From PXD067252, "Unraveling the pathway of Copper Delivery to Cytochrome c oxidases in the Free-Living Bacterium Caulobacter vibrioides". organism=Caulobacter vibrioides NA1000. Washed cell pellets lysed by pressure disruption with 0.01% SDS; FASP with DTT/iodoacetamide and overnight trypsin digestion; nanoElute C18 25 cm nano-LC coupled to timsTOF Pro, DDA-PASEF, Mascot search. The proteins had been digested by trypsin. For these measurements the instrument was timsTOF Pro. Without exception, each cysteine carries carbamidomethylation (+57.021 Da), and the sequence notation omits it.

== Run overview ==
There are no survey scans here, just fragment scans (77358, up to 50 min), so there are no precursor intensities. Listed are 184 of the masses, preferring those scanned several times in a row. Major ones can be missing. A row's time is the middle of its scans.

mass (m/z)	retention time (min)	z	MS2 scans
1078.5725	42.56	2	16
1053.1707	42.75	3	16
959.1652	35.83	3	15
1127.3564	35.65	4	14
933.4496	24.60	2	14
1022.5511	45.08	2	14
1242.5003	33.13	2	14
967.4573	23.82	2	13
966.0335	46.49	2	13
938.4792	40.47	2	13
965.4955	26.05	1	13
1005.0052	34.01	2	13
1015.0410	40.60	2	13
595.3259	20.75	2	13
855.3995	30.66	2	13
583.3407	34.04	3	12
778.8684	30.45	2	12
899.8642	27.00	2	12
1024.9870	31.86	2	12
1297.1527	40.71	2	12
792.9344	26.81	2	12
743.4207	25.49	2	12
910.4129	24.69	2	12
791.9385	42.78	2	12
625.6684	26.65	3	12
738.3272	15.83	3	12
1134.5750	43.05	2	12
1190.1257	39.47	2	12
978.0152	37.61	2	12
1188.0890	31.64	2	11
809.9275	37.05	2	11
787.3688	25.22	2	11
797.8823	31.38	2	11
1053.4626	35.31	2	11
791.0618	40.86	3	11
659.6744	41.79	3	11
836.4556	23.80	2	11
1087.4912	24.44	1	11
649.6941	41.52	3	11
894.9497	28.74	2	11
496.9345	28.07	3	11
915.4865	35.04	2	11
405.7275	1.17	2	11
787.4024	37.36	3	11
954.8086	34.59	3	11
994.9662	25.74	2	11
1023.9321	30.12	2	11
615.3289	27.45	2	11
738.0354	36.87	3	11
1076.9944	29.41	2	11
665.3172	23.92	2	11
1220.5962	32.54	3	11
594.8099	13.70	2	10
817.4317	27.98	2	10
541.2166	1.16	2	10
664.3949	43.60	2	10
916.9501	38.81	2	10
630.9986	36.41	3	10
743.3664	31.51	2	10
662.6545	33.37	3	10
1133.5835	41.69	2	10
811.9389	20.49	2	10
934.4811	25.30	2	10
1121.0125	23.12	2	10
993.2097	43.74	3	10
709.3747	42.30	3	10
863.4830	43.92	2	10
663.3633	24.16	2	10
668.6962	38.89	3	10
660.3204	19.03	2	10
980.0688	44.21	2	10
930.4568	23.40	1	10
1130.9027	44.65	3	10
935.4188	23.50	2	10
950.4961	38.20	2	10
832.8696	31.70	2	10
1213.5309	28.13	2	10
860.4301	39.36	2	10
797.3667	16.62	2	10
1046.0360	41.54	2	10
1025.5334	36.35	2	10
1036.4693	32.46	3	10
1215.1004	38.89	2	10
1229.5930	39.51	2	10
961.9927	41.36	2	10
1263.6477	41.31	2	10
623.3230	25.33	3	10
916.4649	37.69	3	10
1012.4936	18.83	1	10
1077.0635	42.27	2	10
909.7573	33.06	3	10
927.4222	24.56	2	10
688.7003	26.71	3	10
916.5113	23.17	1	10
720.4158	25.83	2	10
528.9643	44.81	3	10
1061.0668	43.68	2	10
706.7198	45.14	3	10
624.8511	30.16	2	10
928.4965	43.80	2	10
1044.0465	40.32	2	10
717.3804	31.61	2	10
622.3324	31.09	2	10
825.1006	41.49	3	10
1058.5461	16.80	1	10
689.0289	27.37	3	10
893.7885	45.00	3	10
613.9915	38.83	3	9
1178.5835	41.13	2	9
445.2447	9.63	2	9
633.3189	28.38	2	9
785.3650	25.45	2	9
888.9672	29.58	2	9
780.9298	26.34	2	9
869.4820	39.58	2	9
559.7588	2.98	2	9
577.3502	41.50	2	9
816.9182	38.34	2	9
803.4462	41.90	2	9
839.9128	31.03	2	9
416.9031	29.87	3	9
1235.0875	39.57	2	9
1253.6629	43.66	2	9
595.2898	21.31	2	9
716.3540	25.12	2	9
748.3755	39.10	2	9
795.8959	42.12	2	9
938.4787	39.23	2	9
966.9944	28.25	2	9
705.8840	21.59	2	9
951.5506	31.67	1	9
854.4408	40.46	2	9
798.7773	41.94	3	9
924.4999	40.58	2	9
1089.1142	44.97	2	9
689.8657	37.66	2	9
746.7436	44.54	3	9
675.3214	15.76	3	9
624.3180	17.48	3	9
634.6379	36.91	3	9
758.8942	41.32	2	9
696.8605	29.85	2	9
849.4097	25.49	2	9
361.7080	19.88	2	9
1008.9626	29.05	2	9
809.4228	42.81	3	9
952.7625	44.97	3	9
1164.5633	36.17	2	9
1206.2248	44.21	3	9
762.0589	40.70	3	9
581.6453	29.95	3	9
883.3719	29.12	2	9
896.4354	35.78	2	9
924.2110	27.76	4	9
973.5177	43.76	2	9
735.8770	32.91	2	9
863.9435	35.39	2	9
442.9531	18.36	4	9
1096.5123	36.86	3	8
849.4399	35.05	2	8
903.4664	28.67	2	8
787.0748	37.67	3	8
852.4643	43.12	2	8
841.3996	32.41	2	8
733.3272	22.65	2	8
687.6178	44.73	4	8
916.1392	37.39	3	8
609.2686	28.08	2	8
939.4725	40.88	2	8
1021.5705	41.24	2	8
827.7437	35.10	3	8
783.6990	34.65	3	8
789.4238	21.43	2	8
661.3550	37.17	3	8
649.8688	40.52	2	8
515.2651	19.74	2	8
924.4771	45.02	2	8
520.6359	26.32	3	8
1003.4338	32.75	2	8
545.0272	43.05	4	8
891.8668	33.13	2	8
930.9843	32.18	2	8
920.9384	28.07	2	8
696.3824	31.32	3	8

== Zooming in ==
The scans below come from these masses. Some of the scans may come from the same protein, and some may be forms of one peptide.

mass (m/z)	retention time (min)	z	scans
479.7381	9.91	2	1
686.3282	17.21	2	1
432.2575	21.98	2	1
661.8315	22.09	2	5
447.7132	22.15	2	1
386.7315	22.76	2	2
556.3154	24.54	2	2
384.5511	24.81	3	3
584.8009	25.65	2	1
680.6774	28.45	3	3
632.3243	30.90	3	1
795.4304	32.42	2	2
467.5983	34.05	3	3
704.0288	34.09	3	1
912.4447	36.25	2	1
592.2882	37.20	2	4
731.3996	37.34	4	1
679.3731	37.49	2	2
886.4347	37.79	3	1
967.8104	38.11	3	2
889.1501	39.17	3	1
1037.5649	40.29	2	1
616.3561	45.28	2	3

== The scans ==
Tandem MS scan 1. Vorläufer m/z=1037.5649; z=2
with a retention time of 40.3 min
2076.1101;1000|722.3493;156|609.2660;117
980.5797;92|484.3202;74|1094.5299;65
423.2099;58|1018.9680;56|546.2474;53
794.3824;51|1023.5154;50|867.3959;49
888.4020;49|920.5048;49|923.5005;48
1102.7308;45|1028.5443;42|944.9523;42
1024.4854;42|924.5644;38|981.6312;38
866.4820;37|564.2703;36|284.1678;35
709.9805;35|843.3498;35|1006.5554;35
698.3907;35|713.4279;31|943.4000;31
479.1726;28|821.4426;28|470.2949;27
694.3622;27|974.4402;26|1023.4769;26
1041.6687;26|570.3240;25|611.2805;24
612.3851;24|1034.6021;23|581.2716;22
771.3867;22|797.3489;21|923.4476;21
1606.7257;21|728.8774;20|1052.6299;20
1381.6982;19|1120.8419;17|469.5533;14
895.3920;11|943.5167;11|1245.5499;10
First choice: IDGGEHLAMVAGPLTGAPLVR
Posterior probability: 90%
Next best: none found
Protein: Multifunctional fusion protein (ribA, A0A0H3C6U2)
Fragment ions:
- 484.3202: y4
- 612.3851: y6
- 713.4279: y7
- 980.5797: y10
- 866.4820: y17++
- 923.5005: y19++
- 609.2660: b6
- 722.3493: b7
- 1023.4769: b10
- 1094.5299: b11
- 1034.6021: y11-NH3
- 1028.5443: prec-H2O++

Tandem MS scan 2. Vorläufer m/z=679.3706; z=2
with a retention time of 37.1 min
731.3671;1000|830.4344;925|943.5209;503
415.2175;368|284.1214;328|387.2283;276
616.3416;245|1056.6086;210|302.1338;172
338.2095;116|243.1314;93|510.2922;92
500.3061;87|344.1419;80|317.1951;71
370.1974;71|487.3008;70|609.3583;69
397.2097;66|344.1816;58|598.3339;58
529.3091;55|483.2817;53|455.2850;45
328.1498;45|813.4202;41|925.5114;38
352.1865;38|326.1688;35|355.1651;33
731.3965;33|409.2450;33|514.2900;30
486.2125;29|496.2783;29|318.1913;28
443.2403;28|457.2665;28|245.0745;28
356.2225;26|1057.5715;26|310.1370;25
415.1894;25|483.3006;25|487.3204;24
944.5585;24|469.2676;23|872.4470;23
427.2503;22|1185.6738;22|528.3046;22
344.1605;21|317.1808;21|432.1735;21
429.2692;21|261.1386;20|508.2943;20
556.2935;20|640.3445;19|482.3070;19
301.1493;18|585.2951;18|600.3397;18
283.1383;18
First choice: ATELLVDEVAAAR
Posterior probability: 99%
Next best: none found
Protein: Multifunctional fusion protein (ribA, A0A0H3C6U2)
Fragment ions:
- 317.1951: y3
- 487.3008: y5
- 616.3416: y6
- 731.3671: y7
- 830.4344: y8
- 943.5209: y9
- 1056.6086: y10
- 302.1338: b3
- 415.2175: b4
- 528.3046: b5
- 598.3339: y6-H2O
- 813.4202: y8-NH3
- 925.5114: y9-H2O
- 284.1214: b3-H2O
- 397.2097: b4-H2O
- 510.2922: b5-H2O
- 609.3583: b6-H2O
- 500.3061: a5
- 245.0745: internal-DE
- 326.1688: internal-TEL-H2O
- 344.1816: internal-TEL
- 455.2850: internal-ELLV
- 457.2665: internal-TELL

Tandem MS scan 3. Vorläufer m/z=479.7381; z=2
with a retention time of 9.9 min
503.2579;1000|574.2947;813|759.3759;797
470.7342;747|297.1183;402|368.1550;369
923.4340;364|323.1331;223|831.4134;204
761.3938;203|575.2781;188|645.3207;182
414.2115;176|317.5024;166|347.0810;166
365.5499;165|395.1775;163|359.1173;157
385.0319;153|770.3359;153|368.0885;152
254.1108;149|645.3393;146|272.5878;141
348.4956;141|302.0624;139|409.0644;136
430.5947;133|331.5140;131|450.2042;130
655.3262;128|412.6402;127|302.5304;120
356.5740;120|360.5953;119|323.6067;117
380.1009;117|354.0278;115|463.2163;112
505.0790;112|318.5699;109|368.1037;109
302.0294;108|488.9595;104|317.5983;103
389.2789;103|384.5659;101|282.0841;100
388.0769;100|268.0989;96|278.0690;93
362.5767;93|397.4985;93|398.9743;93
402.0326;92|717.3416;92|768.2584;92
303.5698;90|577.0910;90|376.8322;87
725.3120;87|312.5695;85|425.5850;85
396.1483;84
First choice: QANAAAEGAR
Posterior probability: 90%
Next best: none found
Protein: Methyl-accepting chemotaxis protein (CCNA_01465, A0A0H3C800)
Fragment ions:
- 503.2579: y5
- 574.2947: y6
- 645.3393: y7
- 759.3759: y8
- 414.2115: y4-H2O
- 297.1183: b3-NH3
- 368.1550: b4-NH3
- 470.7342: prec-H2O++

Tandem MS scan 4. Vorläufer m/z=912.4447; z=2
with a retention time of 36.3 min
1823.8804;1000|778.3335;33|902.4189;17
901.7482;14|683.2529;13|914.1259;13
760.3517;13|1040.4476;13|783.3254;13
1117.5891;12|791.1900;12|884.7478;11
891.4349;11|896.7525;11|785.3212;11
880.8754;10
First choice: TFREEDLEDLSNSIR
Posterior probability: 60%
Next best: something else (40%)
Protein: Chromosome-partitioning protein ParB (parB, B8GW30), if the peptide is right
Fragment ions:
- 778.3335: b6
- 891.4349: b7
- 1823.8804: prec

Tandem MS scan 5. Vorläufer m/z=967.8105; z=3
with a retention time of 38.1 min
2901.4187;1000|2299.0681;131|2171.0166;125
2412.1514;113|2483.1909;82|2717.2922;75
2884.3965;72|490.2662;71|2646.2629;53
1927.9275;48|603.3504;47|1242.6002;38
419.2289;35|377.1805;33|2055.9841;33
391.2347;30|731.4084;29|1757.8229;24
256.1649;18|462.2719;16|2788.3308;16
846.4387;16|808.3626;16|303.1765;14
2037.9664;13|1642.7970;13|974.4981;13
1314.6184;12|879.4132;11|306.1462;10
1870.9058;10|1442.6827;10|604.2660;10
First choice: IAAYALQDQGLDTVQANHALGFADDQR
Posterior probability: 99%
Next best: none found
Protein: Multifunctional fusion protein (ribA, A0A0H3C6U2)
Fragment ions:
- 303.1765: y2
- 604.2660: y5
- 808.3626: y7
- 1314.6184: y12
- 1442.6827: y13
- 1642.7970: y15
- 1757.8229: y16
- 879.4132: y16++
- 1870.9058: y17
- 1927.9275: y18
- 2055.9841: y19
- 2171.0166: y20
- 2299.0681: y21
- 2412.1514: y22
- 2483.1909: y23
- 2646.2629: y24
- 2717.2922: y25
- 2788.3308: y26
- 256.1649: b3
- 419.2289: b4
- 490.2662: b5
- 603.3504: b6
- 731.4084: b7
- 846.4387: b8
- 974.4981: b9
- 2037.9664: y19-H2O
- 391.2347: a4
- 462.2719: a5
- 2901.4187: prec
- 306.1462: internal-AAY
- 377.1805: internal-AAYA

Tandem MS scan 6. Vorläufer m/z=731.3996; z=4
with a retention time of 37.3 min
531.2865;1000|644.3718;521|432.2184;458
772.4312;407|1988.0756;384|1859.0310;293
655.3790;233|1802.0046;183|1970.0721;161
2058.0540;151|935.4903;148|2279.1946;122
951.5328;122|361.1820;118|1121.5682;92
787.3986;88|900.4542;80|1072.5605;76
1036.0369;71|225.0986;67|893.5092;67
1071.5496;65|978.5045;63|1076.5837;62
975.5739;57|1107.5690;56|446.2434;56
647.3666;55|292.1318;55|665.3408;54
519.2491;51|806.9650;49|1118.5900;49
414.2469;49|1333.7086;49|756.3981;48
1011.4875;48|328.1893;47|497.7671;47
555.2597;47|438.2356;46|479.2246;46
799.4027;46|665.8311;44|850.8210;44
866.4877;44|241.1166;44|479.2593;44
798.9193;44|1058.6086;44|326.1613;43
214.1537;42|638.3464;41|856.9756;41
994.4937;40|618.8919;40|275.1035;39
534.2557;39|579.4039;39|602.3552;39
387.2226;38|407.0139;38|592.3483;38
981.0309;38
First choice: EKGVLQPILVRPSPDTAGEYQIVAGER
Posterior probability: 90%
Next best: none found
Protein: Chromosome-partitioning protein ParB (parB, B8GW30)
Fragment ions:
- 361.1820: y3
- 432.2184: y4
- 531.2865: y5
- 644.3718: y6
- 772.4312: y7
- 935.4903: y8
- 2058.0540: y19
- 655.3790: b6
- 328.1893: b6++
- 1802.0046: b17
- 1859.0310: b18
- 1988.0756: b19
- 2279.1946: b21
- 241.1166: b2-NH3
- 638.3464: b6-NH3
- 1970.0721: b19-H2O
- 534.2557: internal-EYQI

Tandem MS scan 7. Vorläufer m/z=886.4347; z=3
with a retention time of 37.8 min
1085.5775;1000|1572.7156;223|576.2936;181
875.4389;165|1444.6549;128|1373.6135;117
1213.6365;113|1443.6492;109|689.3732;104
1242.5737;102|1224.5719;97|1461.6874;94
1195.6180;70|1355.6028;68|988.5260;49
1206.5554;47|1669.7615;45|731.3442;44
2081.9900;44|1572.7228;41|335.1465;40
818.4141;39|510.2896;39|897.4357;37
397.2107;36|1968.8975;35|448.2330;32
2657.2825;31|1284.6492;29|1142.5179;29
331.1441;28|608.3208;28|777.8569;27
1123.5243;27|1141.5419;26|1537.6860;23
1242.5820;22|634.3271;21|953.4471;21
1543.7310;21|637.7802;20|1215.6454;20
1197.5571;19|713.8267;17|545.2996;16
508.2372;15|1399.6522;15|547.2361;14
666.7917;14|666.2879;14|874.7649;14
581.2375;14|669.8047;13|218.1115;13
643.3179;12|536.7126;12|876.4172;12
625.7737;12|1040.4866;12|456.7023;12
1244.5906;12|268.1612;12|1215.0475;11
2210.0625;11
First choice: LVACVHGDTSTTMAQPLGEIGAICR
Posterior probability: 99%
Next best: none found
Protein: Serine-pyruvate aminotransferase (CCNA_02687, A0A0H3CB84)
Fragment ions:
- 335.1465: y2
- 448.2330: y3
- 576.2936: y5
- 689.3732: y6
- 818.4141: y7
- 875.4389: y8
- 988.5260: y9
- 1085.5775: y10
- 1213.6365: y11
- 1284.6492: y12
- 953.4471: b9
- 1040.4866: b10
- 1141.5419: b11
- 1242.5820: b12
- 1373.6135: b13
- 1444.6549: b14
- 1572.7156: b15
- 1669.7615: b16
- 1968.8975: b19
- 2081.9900: b20
- 2210.0625: b22
- 1195.6180: y11-H2O
- 634.3271: y12-NH3++
- 1123.5243: b11-H2O
- 1224.5719: b12-H2O
- 1355.6028: b13-H2O
- 713.8267: b14-H2O++
- 777.8569: b15-H2O++
- 2657.2825: prec
- 331.1441: internal-VAC
- 397.2107: internal-PLGE
- 510.2896: internal-PLGEI

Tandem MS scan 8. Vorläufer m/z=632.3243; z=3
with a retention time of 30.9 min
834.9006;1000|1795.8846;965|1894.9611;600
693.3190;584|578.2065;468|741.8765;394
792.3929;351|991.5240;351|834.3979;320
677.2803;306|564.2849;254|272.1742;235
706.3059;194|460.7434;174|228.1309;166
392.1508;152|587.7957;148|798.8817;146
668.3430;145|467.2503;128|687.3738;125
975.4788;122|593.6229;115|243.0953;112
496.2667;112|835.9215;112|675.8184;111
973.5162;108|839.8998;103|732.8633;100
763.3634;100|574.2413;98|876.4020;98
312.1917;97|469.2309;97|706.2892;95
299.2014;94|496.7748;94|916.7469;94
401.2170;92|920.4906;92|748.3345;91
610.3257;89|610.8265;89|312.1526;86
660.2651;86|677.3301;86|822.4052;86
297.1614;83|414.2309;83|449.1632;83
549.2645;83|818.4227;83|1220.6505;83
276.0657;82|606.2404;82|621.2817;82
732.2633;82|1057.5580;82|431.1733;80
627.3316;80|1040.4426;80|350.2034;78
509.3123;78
First choice: VKADFDEVAKVEYEPR
Posterior probability: 99%
Next best: none found
Protein: Translation initiation factor IF-3 (infC, B8H312)
Fragment ions:
- 272.1742: y2
- 401.2170: y3
- 564.2849: y4
- 693.3190: y5
- 792.3929: y6
- 920.4906: y7
- 460.7434: y7++
- 991.5240: y8
- 496.2667: y8++
- 610.3257: y10++
- 798.8817: y13++
- 834.3979: y14++
- 1795.8846: y15
- 414.2309: b4
- 975.4788: b9
- 973.5162: y8-H2O
- 732.8633: y12-NH3++
- 1894.9611: prec
- 610.8265: y10++ isotope

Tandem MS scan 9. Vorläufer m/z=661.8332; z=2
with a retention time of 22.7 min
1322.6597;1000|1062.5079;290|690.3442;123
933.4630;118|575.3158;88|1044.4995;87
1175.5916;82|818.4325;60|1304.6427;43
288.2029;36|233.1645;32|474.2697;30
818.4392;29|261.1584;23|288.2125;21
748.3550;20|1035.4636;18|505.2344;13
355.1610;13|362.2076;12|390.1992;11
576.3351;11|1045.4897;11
First choice: none found

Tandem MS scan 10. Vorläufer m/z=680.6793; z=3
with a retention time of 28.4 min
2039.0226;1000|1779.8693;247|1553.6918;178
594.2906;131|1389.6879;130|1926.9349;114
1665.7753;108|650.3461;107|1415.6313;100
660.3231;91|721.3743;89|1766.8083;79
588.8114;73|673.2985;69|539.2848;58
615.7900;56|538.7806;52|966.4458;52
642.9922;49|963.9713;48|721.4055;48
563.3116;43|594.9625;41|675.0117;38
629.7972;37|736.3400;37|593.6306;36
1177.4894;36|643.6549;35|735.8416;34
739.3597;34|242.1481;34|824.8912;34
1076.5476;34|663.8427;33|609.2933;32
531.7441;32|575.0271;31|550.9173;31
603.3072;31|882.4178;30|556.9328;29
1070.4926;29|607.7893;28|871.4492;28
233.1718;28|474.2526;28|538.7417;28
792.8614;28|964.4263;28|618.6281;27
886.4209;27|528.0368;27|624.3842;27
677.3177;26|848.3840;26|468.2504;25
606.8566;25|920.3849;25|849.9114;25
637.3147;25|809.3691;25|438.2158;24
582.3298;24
First choice: unassigned

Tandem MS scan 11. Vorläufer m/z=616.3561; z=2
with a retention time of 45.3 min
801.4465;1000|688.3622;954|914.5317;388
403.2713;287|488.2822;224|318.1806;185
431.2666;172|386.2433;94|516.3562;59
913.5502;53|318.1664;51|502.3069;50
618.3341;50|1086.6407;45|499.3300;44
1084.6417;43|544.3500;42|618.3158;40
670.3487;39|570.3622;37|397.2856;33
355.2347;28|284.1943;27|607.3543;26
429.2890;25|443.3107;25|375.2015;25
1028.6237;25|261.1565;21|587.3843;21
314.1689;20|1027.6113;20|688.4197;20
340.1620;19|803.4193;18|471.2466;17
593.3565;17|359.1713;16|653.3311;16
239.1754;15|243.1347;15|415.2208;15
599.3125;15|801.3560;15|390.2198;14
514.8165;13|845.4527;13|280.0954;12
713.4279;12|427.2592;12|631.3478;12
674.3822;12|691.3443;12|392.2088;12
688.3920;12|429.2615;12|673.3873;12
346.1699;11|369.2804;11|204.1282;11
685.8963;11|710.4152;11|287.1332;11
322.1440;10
First choice: FGLLLAEIAER
Posterior probability: 99%
Next best: none found
Protein: Serine-pyruvate aminotransferase (CCNA_02687, A0A0H3CB84)
Fragment ions:
- 375.2015: y3
- 488.2822: y4
- 688.3622: y6
- 801.4465: y7
- 914.5317: y8
- 1027.6113: y9
- 1084.6417: y10
- 318.1806: b3
- 431.2666: b4
- 544.3500: b5
- 287.1332: y2-NH3
- 599.3125: y5-H2O
- 670.3487: y6-H2O
- 403.2713: a4
- 516.3562: a5
- 607.3543: prec-H2O++
- 243.1347: internal-EI
- 314.1689: internal-LAE
- 1028.6237: y9 isotope

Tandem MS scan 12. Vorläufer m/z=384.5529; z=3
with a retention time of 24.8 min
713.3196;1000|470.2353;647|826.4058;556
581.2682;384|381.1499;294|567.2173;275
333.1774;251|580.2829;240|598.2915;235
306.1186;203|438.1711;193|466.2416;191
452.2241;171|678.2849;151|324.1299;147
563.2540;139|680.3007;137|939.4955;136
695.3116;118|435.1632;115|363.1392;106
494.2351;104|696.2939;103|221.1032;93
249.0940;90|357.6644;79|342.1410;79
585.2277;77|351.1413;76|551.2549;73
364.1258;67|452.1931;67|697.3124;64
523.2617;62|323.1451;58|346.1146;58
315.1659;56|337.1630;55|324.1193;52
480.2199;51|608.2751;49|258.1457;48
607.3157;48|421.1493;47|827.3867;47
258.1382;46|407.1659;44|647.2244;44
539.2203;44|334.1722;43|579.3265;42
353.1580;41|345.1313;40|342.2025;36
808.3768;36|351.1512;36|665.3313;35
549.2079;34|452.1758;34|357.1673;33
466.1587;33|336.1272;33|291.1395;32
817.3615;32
First choice: VLLIDQHGEK
Posterior probability: 99%
Next best: none found
Protein: Translation initiation factor IF-3 (infC, B8H312)
Fragment ions:
- 333.1774: y3
- 470.2353: y4
- 598.2915: y5
- 713.3196: y6
- 357.1673: y6++
- 826.4058: y7
- 939.4955: y8
- 258.1457: y2-H2O
- 315.1659: y3-H2O
- 452.2241: y4-H2O
- 580.2829: y5-H2O
- 581.2682: y5-NH3
- 291.1395: y5-NH3++
- 695.3116: y6-H2O
- 696.2939: y6-NH3
- 306.1186: internal-HGE-H2O
- 323.1451: internal-QHG
- 324.1299: internal-HGE
- 342.2025: internal-LID
- 381.1499: internal-DQH
- 438.1711: internal-DQHG
- 494.2351: internal-IDQH

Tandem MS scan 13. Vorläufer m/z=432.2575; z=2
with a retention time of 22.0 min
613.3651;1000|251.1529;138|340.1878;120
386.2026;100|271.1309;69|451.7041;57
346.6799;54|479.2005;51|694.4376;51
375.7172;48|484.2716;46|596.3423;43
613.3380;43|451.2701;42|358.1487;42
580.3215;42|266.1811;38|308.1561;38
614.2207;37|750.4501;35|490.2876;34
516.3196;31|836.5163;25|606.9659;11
First choice: LHLPLDR
Posterior probability: 65%
Next best: something else (35%)
Protein: Uncharacterized protein (CC_1123, Q9A971), if the peptide is right
Fragment ions:
- 613.3651: y5
- 375.7172: y6++
- 251.1529: b2
- 386.2026: y3-NH3
- 596.3423: y5-NH3

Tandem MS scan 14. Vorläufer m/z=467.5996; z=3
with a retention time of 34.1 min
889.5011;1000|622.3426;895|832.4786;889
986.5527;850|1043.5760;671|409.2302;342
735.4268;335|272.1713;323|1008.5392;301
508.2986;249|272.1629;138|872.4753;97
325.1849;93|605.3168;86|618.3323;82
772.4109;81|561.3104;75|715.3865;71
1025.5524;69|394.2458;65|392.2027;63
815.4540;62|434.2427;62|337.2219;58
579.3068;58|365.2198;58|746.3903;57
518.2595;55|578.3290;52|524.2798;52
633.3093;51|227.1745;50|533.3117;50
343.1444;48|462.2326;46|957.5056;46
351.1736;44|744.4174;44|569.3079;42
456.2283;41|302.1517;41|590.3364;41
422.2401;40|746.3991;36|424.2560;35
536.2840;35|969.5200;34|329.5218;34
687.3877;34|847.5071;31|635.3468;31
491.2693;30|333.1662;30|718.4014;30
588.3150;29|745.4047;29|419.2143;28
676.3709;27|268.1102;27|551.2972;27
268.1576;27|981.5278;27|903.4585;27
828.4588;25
First choice: LLMGPGPINVHPR
Posterior probability: 99%
Next best: none found
Protein: Serine-pyruvate aminotransferase (CCNA_02687, A0A0H3CB84)
Fragment ions:
- 272.1713: y2
- 409.2302: y3
- 508.2986: y4
- 622.3426: y5
- 735.4268: y6
- 832.4786: y7
- 889.5011: y8
- 986.5527: y9
- 1043.5760: y10
- 227.1745: b2
- 569.3079: b6
- 392.2027: y3-NH3
- 491.2693: y4-NH3
- 605.3168: y5-NH3
- 718.4014: y6-NH3
- 815.4540: y7-NH3
- 872.4753: y8-NH3
- 969.5200: y9-NH3
- 551.2972: b6-H2O
- 302.1517: internal-LMG
- 325.1849: internal-PIN
- 343.1444: internal-MGPG
- 365.2198: internal-PGPI
- 424.2560: internal-PINV
- 561.3104: internal-PINVH
- 578.3290: internal-PGPINV

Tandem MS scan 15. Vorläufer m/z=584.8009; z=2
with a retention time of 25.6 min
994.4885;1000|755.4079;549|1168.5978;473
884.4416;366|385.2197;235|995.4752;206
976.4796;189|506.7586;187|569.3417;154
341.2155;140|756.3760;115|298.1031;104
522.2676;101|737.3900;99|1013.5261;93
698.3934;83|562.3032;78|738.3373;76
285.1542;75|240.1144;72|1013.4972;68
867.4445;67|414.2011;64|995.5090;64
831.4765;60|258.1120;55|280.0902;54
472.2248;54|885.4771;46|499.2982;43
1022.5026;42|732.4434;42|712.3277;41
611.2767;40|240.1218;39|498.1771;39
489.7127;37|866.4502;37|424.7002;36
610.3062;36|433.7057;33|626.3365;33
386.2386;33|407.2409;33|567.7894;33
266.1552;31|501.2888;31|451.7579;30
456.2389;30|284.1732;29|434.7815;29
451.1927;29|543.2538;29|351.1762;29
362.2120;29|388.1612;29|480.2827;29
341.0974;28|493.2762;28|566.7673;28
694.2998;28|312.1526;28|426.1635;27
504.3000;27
First choice: not identified

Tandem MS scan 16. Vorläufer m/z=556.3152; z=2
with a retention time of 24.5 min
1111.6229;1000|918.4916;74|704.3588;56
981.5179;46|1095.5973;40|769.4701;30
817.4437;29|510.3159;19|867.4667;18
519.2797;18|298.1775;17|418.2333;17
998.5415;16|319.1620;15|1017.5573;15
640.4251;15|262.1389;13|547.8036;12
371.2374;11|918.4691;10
First choice: INDEIRVPR
Posterior probability: 90%
Next best: none found
Protein: Translation initiation factor IF-3 (infC, B8H312)
Fragment ions:
- 371.2374: y3
- 640.4251: y5
- 769.4701: y6
- 998.5415: y8
- 510.3159: y4-NH3
- 867.4667: y7-NH3
- 981.5179: y8-NH3
- 547.8036: prec-NH3++
- 1111.6229: prec

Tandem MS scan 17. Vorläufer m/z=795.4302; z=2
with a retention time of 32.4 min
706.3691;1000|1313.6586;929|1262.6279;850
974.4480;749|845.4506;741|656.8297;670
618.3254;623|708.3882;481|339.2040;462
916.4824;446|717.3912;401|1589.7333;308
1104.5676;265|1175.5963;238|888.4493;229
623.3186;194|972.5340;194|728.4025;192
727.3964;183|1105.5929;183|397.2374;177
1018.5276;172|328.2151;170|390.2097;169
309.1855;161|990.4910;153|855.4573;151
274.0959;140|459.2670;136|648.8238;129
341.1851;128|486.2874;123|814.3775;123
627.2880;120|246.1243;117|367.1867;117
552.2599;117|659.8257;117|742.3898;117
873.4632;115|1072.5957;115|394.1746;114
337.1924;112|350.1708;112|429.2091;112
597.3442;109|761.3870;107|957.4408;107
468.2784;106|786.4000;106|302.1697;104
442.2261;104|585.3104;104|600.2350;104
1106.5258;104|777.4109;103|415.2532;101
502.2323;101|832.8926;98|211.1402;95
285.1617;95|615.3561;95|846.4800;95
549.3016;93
First choice: TLISASTAQVSAGVER
Posterior probability: 90%
Next best: none found
Protein: Methyl-accepting chemotaxis protein (CCNA_01465, A0A0H3C800)
Fragment ions:
- 618.3254: y6
- 717.3912: y7
- 845.4506: y8
- 916.4824: y9
- 1104.5676: y11
- 1175.5963: y12
- 1262.6279: y13
- 415.2532: b4
- 486.2874: b5
- 873.4632: b9
- 972.5340: b10
- 397.2374: b4-H2O
- 468.2784: b5-H2O
- 727.3964: b8-H2O
- 855.4573: b9-H2O

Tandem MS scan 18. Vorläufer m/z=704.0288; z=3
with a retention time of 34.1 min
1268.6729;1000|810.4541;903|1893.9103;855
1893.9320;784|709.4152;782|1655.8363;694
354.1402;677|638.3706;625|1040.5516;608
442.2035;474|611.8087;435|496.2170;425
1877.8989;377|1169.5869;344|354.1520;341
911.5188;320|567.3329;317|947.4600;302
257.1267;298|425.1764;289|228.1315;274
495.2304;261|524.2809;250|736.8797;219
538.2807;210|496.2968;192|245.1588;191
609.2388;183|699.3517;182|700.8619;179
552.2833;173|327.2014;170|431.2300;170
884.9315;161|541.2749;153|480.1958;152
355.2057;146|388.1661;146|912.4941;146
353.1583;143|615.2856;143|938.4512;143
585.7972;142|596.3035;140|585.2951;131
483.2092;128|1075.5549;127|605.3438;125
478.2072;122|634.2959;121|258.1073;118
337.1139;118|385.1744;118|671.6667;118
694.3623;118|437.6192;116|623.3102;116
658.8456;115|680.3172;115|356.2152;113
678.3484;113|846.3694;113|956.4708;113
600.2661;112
First choice: VVQQNAAMVEETTAAAHALR
Posterior probability: 99%
Next best: none found
Protein: Methyl-accepting chemotaxis protein (CCNA_01465, A0A0H3C800)
Fragment ions:
- 496.2968: y4
- 567.3329: y5
- 638.3706: y6
- 709.4152: y7
- 355.2057: y7++
- 810.4541: y8
- 911.5188: y9
- 1040.5516: y10
- 1169.5869: y11
- 585.2951: y11++
- 1268.6729: y12
- 1655.8363: y16
- 956.4708: y18++
- 327.2014: b3
- 1893.9320: y18-H2O
- 947.4600: y18-H2O++
- 552.2833: b5-NH3
- 623.3102: b6-NH3
- 694.3623: b7-NH3
- 228.1315: internal-VQ
- 388.1661: internal-NAAM
- 442.2035: internal-QQNA
- 585.7972: y11++ isotope

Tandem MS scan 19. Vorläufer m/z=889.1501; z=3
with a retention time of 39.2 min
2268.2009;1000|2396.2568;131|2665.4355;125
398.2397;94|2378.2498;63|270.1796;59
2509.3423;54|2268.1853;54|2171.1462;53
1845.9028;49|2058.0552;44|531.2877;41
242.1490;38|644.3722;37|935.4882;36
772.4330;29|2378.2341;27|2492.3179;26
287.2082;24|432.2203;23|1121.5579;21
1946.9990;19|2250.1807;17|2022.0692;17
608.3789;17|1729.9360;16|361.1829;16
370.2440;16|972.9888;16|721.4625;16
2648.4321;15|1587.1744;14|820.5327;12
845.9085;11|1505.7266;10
Relative to scan 6, the neutral mass is about 257.14 Da lighter. Shared peaks include scan 6's y3, y4, y5, y6, y7, y8 and y19. Shifted by that mass: that scan's b6 to 398.2397 (b4 here), b21 to 2022.0692 (b19 here).
First choice: GVLQPILVRPSPDTAGEYQIVAGER
Posterior probability: 99%
Next best: none found
Protein: Chromosome-partitioning protein ParB (parB, B8GW30)
Fragment ions:
- 361.1829: y3
- 432.2203: y4
- 531.2877: y5
- 644.3722: y6
- 772.4330: y7
- 935.4882: y8
- 1121.5579: y10
- 1505.7266: y14
- 1845.9028: y17
- 972.9888: y18++
- 2058.0552: y19
- 2171.1462: y20
- 2268.2009: y21
- 2396.2568: y22
- 2509.3423: y23
- 270.1796: b3
- 398.2397: b4
- 608.3789: b6
- 721.4625: b7
- 820.5327: b8
- 2022.0692: b19
- 2250.1807: y21-H2O
- 2378.2498: y22-H2O
- 2492.3179: y23-NH3
- 370.2440: a4
- 2665.4355: prec
- 242.1490: internal-LQ

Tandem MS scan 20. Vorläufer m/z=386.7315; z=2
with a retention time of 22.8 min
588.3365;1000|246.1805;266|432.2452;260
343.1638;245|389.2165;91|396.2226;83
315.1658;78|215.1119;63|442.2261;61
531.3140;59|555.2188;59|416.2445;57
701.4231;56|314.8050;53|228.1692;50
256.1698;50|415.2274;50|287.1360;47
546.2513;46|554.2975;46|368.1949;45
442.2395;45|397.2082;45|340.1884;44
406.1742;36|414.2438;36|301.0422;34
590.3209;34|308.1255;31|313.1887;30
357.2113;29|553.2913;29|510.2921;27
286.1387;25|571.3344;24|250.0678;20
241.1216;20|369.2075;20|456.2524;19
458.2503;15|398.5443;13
First choice: ALGVGEVK
Posterior probability: 99%
Next best: none found
Protein: Multifunctional fusion protein (ribA, A0A0H3C6U2)
Fragment ions:
- 246.1805: y2
- 432.2452: y4
- 531.3140: y5
- 588.3365: y6
- 701.4231: y7
- 228.1692: y2-H2O
- 357.2113: y3-H2O
- 286.1387: internal-VGE
- 343.1638: internal-GVGE

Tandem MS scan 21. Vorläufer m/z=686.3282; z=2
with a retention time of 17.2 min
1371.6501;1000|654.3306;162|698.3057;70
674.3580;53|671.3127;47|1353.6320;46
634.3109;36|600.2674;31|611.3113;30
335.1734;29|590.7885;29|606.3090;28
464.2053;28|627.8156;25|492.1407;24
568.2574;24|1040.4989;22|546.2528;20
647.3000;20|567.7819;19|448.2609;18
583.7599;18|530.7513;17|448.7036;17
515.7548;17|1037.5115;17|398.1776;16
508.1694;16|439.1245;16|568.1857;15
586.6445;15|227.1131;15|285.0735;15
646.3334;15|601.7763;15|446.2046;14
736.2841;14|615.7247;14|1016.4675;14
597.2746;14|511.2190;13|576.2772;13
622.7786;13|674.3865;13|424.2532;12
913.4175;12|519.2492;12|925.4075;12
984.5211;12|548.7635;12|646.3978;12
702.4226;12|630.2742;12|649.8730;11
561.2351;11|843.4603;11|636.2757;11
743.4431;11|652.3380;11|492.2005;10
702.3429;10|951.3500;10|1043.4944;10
First choice: GREM[Oxidation]AHPELGMK
Posterior probability: 90%
Next best: none found
Protein: Translation initiation factor IF-3 (infC, B8H312)
Fragment ions:
- 335.1734: y3
- 448.2609: y4
- 674.3580: y6
- 561.2351: b5
- 698.3057: b6
- 398.1776: b7++
- 519.2492: b9++
- 634.3109: b6-CH4SO
- 654.3306: prec-CH4SO++
- 1371.6501: prec

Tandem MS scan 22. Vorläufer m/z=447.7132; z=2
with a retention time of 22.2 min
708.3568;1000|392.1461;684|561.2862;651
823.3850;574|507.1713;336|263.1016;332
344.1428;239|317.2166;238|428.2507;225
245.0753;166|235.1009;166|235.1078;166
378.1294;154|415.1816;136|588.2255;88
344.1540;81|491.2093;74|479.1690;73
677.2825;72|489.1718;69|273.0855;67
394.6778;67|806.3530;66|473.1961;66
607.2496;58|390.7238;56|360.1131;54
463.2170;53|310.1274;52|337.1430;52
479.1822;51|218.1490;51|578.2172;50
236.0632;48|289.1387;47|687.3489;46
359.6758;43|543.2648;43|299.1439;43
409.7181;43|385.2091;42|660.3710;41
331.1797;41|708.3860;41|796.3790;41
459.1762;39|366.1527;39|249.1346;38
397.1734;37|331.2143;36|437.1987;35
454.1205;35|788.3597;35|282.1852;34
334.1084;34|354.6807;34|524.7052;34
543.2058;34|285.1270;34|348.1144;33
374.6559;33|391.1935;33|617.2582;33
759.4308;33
First choice: ADFDEVAK
Posterior probability: 99%
Next best: none found
Protein: Translation initiation factor IF-3 (infC, B8H312)
Fragment ions:
- 218.1490: y2
- 317.2166: y3
- 561.2862: y5
- 708.3568: y6
- 354.6807: y6++
- 823.3850: y7
- 578.2172: b5
- 677.2825: b6
- 428.2507: y4-H2O
- 806.3530: y7-NH3
- 344.1428: internal-DEV
- 378.1294: internal-DFD
- 392.1461: internal-FDE
- 415.1816: internal-DEVA
- 491.2093: internal-FDEV
- 507.1713: internal-DFDE

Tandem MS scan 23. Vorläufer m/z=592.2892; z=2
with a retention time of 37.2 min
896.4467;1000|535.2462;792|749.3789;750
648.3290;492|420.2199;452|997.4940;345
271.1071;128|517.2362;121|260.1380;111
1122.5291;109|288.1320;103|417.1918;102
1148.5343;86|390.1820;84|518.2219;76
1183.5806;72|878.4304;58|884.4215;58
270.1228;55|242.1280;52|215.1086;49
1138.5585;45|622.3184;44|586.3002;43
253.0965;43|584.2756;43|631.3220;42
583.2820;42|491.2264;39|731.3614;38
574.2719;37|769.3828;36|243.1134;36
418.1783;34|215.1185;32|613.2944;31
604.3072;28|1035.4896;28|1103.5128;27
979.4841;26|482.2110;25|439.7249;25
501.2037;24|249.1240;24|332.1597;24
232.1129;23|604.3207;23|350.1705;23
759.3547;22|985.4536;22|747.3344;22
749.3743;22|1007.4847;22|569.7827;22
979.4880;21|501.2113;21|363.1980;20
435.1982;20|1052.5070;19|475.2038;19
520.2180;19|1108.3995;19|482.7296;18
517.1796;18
First choice: WTFTIDGTSR
Posterior probability: 99%
Next best: none found
Protein: Serine-pyruvate aminotransferase (CCNA_02687, A0A0H3CB84)
Fragment ions:
- 363.1980: y3
- 420.2199: y4
- 535.2462: y5
- 648.3290: y6
- 749.3789: y7
- 896.4467: y8
- 997.4940: y9
- 288.1320: b2
- 435.1982: b3
- 517.2362: y5-H2O
- 518.2219: y5-NH3
- 731.3614: y7-H2O
- 878.4304: y8-H2O
- 439.7249: y8-H2O++
- 979.4841: y9-H2O
- 270.1228: b2-H2O
- 417.1918: b3-H2O
- 631.3220: b5-H2O
- 260.1380: a2
- 583.2820: prec-H2O++
- 249.1240: internal-TF
- 332.1597: internal-TFT-H2O
- 350.1705: internal-TFT

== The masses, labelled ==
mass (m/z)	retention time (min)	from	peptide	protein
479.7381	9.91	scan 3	QANAAAEGAR	Methyl-accepting chemotaxis protein (A0A0H3C800)
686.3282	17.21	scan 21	GREM[Oxidation]AHPELGMK	infC
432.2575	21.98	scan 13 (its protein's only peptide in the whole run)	LHLPLDR (uncertain)	Uncharacterized protein (Q9A971), if the peptide is right (rests on one peptide)
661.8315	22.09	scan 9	unknown	-
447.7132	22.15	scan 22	ADFDEVAK	infC
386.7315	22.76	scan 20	ALGVGEVK	ribA
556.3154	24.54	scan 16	INDEIRVPR	infC
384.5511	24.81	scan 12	VLLIDQHGEK	infC
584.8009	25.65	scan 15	unknown	-
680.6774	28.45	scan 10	unknown	-
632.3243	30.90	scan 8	VKADFDEVAKVEYEPR	infC
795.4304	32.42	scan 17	TLISASTAQVSAGVER	Methyl-accepting chemotaxis protein (A0A0H3C800)
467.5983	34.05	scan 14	LLMGPGPINVHPR	Serine-pyruvate aminotransferase (A0A0H3CB84)
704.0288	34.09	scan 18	VVQQNAAMVEETTAAAHALR	Methyl-accepting chemotaxis protein (A0A0H3C800)
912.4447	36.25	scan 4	TFREEDLEDLSNSIR (uncertain)	parB, if the peptide is right
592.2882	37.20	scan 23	WTFTIDGTSR	Serine-pyruvate aminotransferase (A0A0H3CB84)
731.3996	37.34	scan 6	EKGVLQPILVRPSPDTAGEYQIVAGER	parB
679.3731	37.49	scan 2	ATELLVDEVAAAR	ribA
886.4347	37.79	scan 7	LVACVHGDTSTTMAQPLGEIGAICR	Serine-pyruvate aminotransferase (A0A0H3CB84)
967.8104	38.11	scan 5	IAAYALQDQGLDTVQANHALGFADDQR	ribA
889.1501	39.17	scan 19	GVLQPILVRPSPDTAGEYQIVAGER	parB
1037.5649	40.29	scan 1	IDGGEHLAMVAGPLTGAPLVR	ribA
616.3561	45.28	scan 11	FGLLLAEIAER	Serine-pyruvate aminotransferase (A0A0H3CB84)

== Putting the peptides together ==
- Scans 1, 2, 5 and 20: 4 peptides of Multifunctional fusion protein (ribA, A0A0H3C6U2). These scans cover residues 199-211, 230-250, 304-330 and 341-348 of its 400 residues.
- Scans 3, 17 and 18: 3 peptides of Methyl-accepting chemotaxis protein (CCNA_01465, A0A0H3C800). These scans cover residues 327-336, 421-436 and 485-504 of its 531 residues.
- Scans 6 and 19: 2 peptides of Chromosome-partitioning protein ParB (parB, B8GW30). These scans cover residues 77-103 of its 304 residues. Scan 4 may belong here too.
- Scans 7, 11, 14 and 23: 4 peptides of Serine-pyruvate aminotransferase (CCNA_02687, A0A0H3CB84). These scans cover residues 33-45, 83-92, 117-127 and 159-183 of its 426 residues.
- Scans 8, 12, 16, 21 and 22: 5 peptides of Translation initiation factor IF-3 (infC, B8H312). These scans cover residues 12-30, 129-140 and 145-160 of its 173 residues.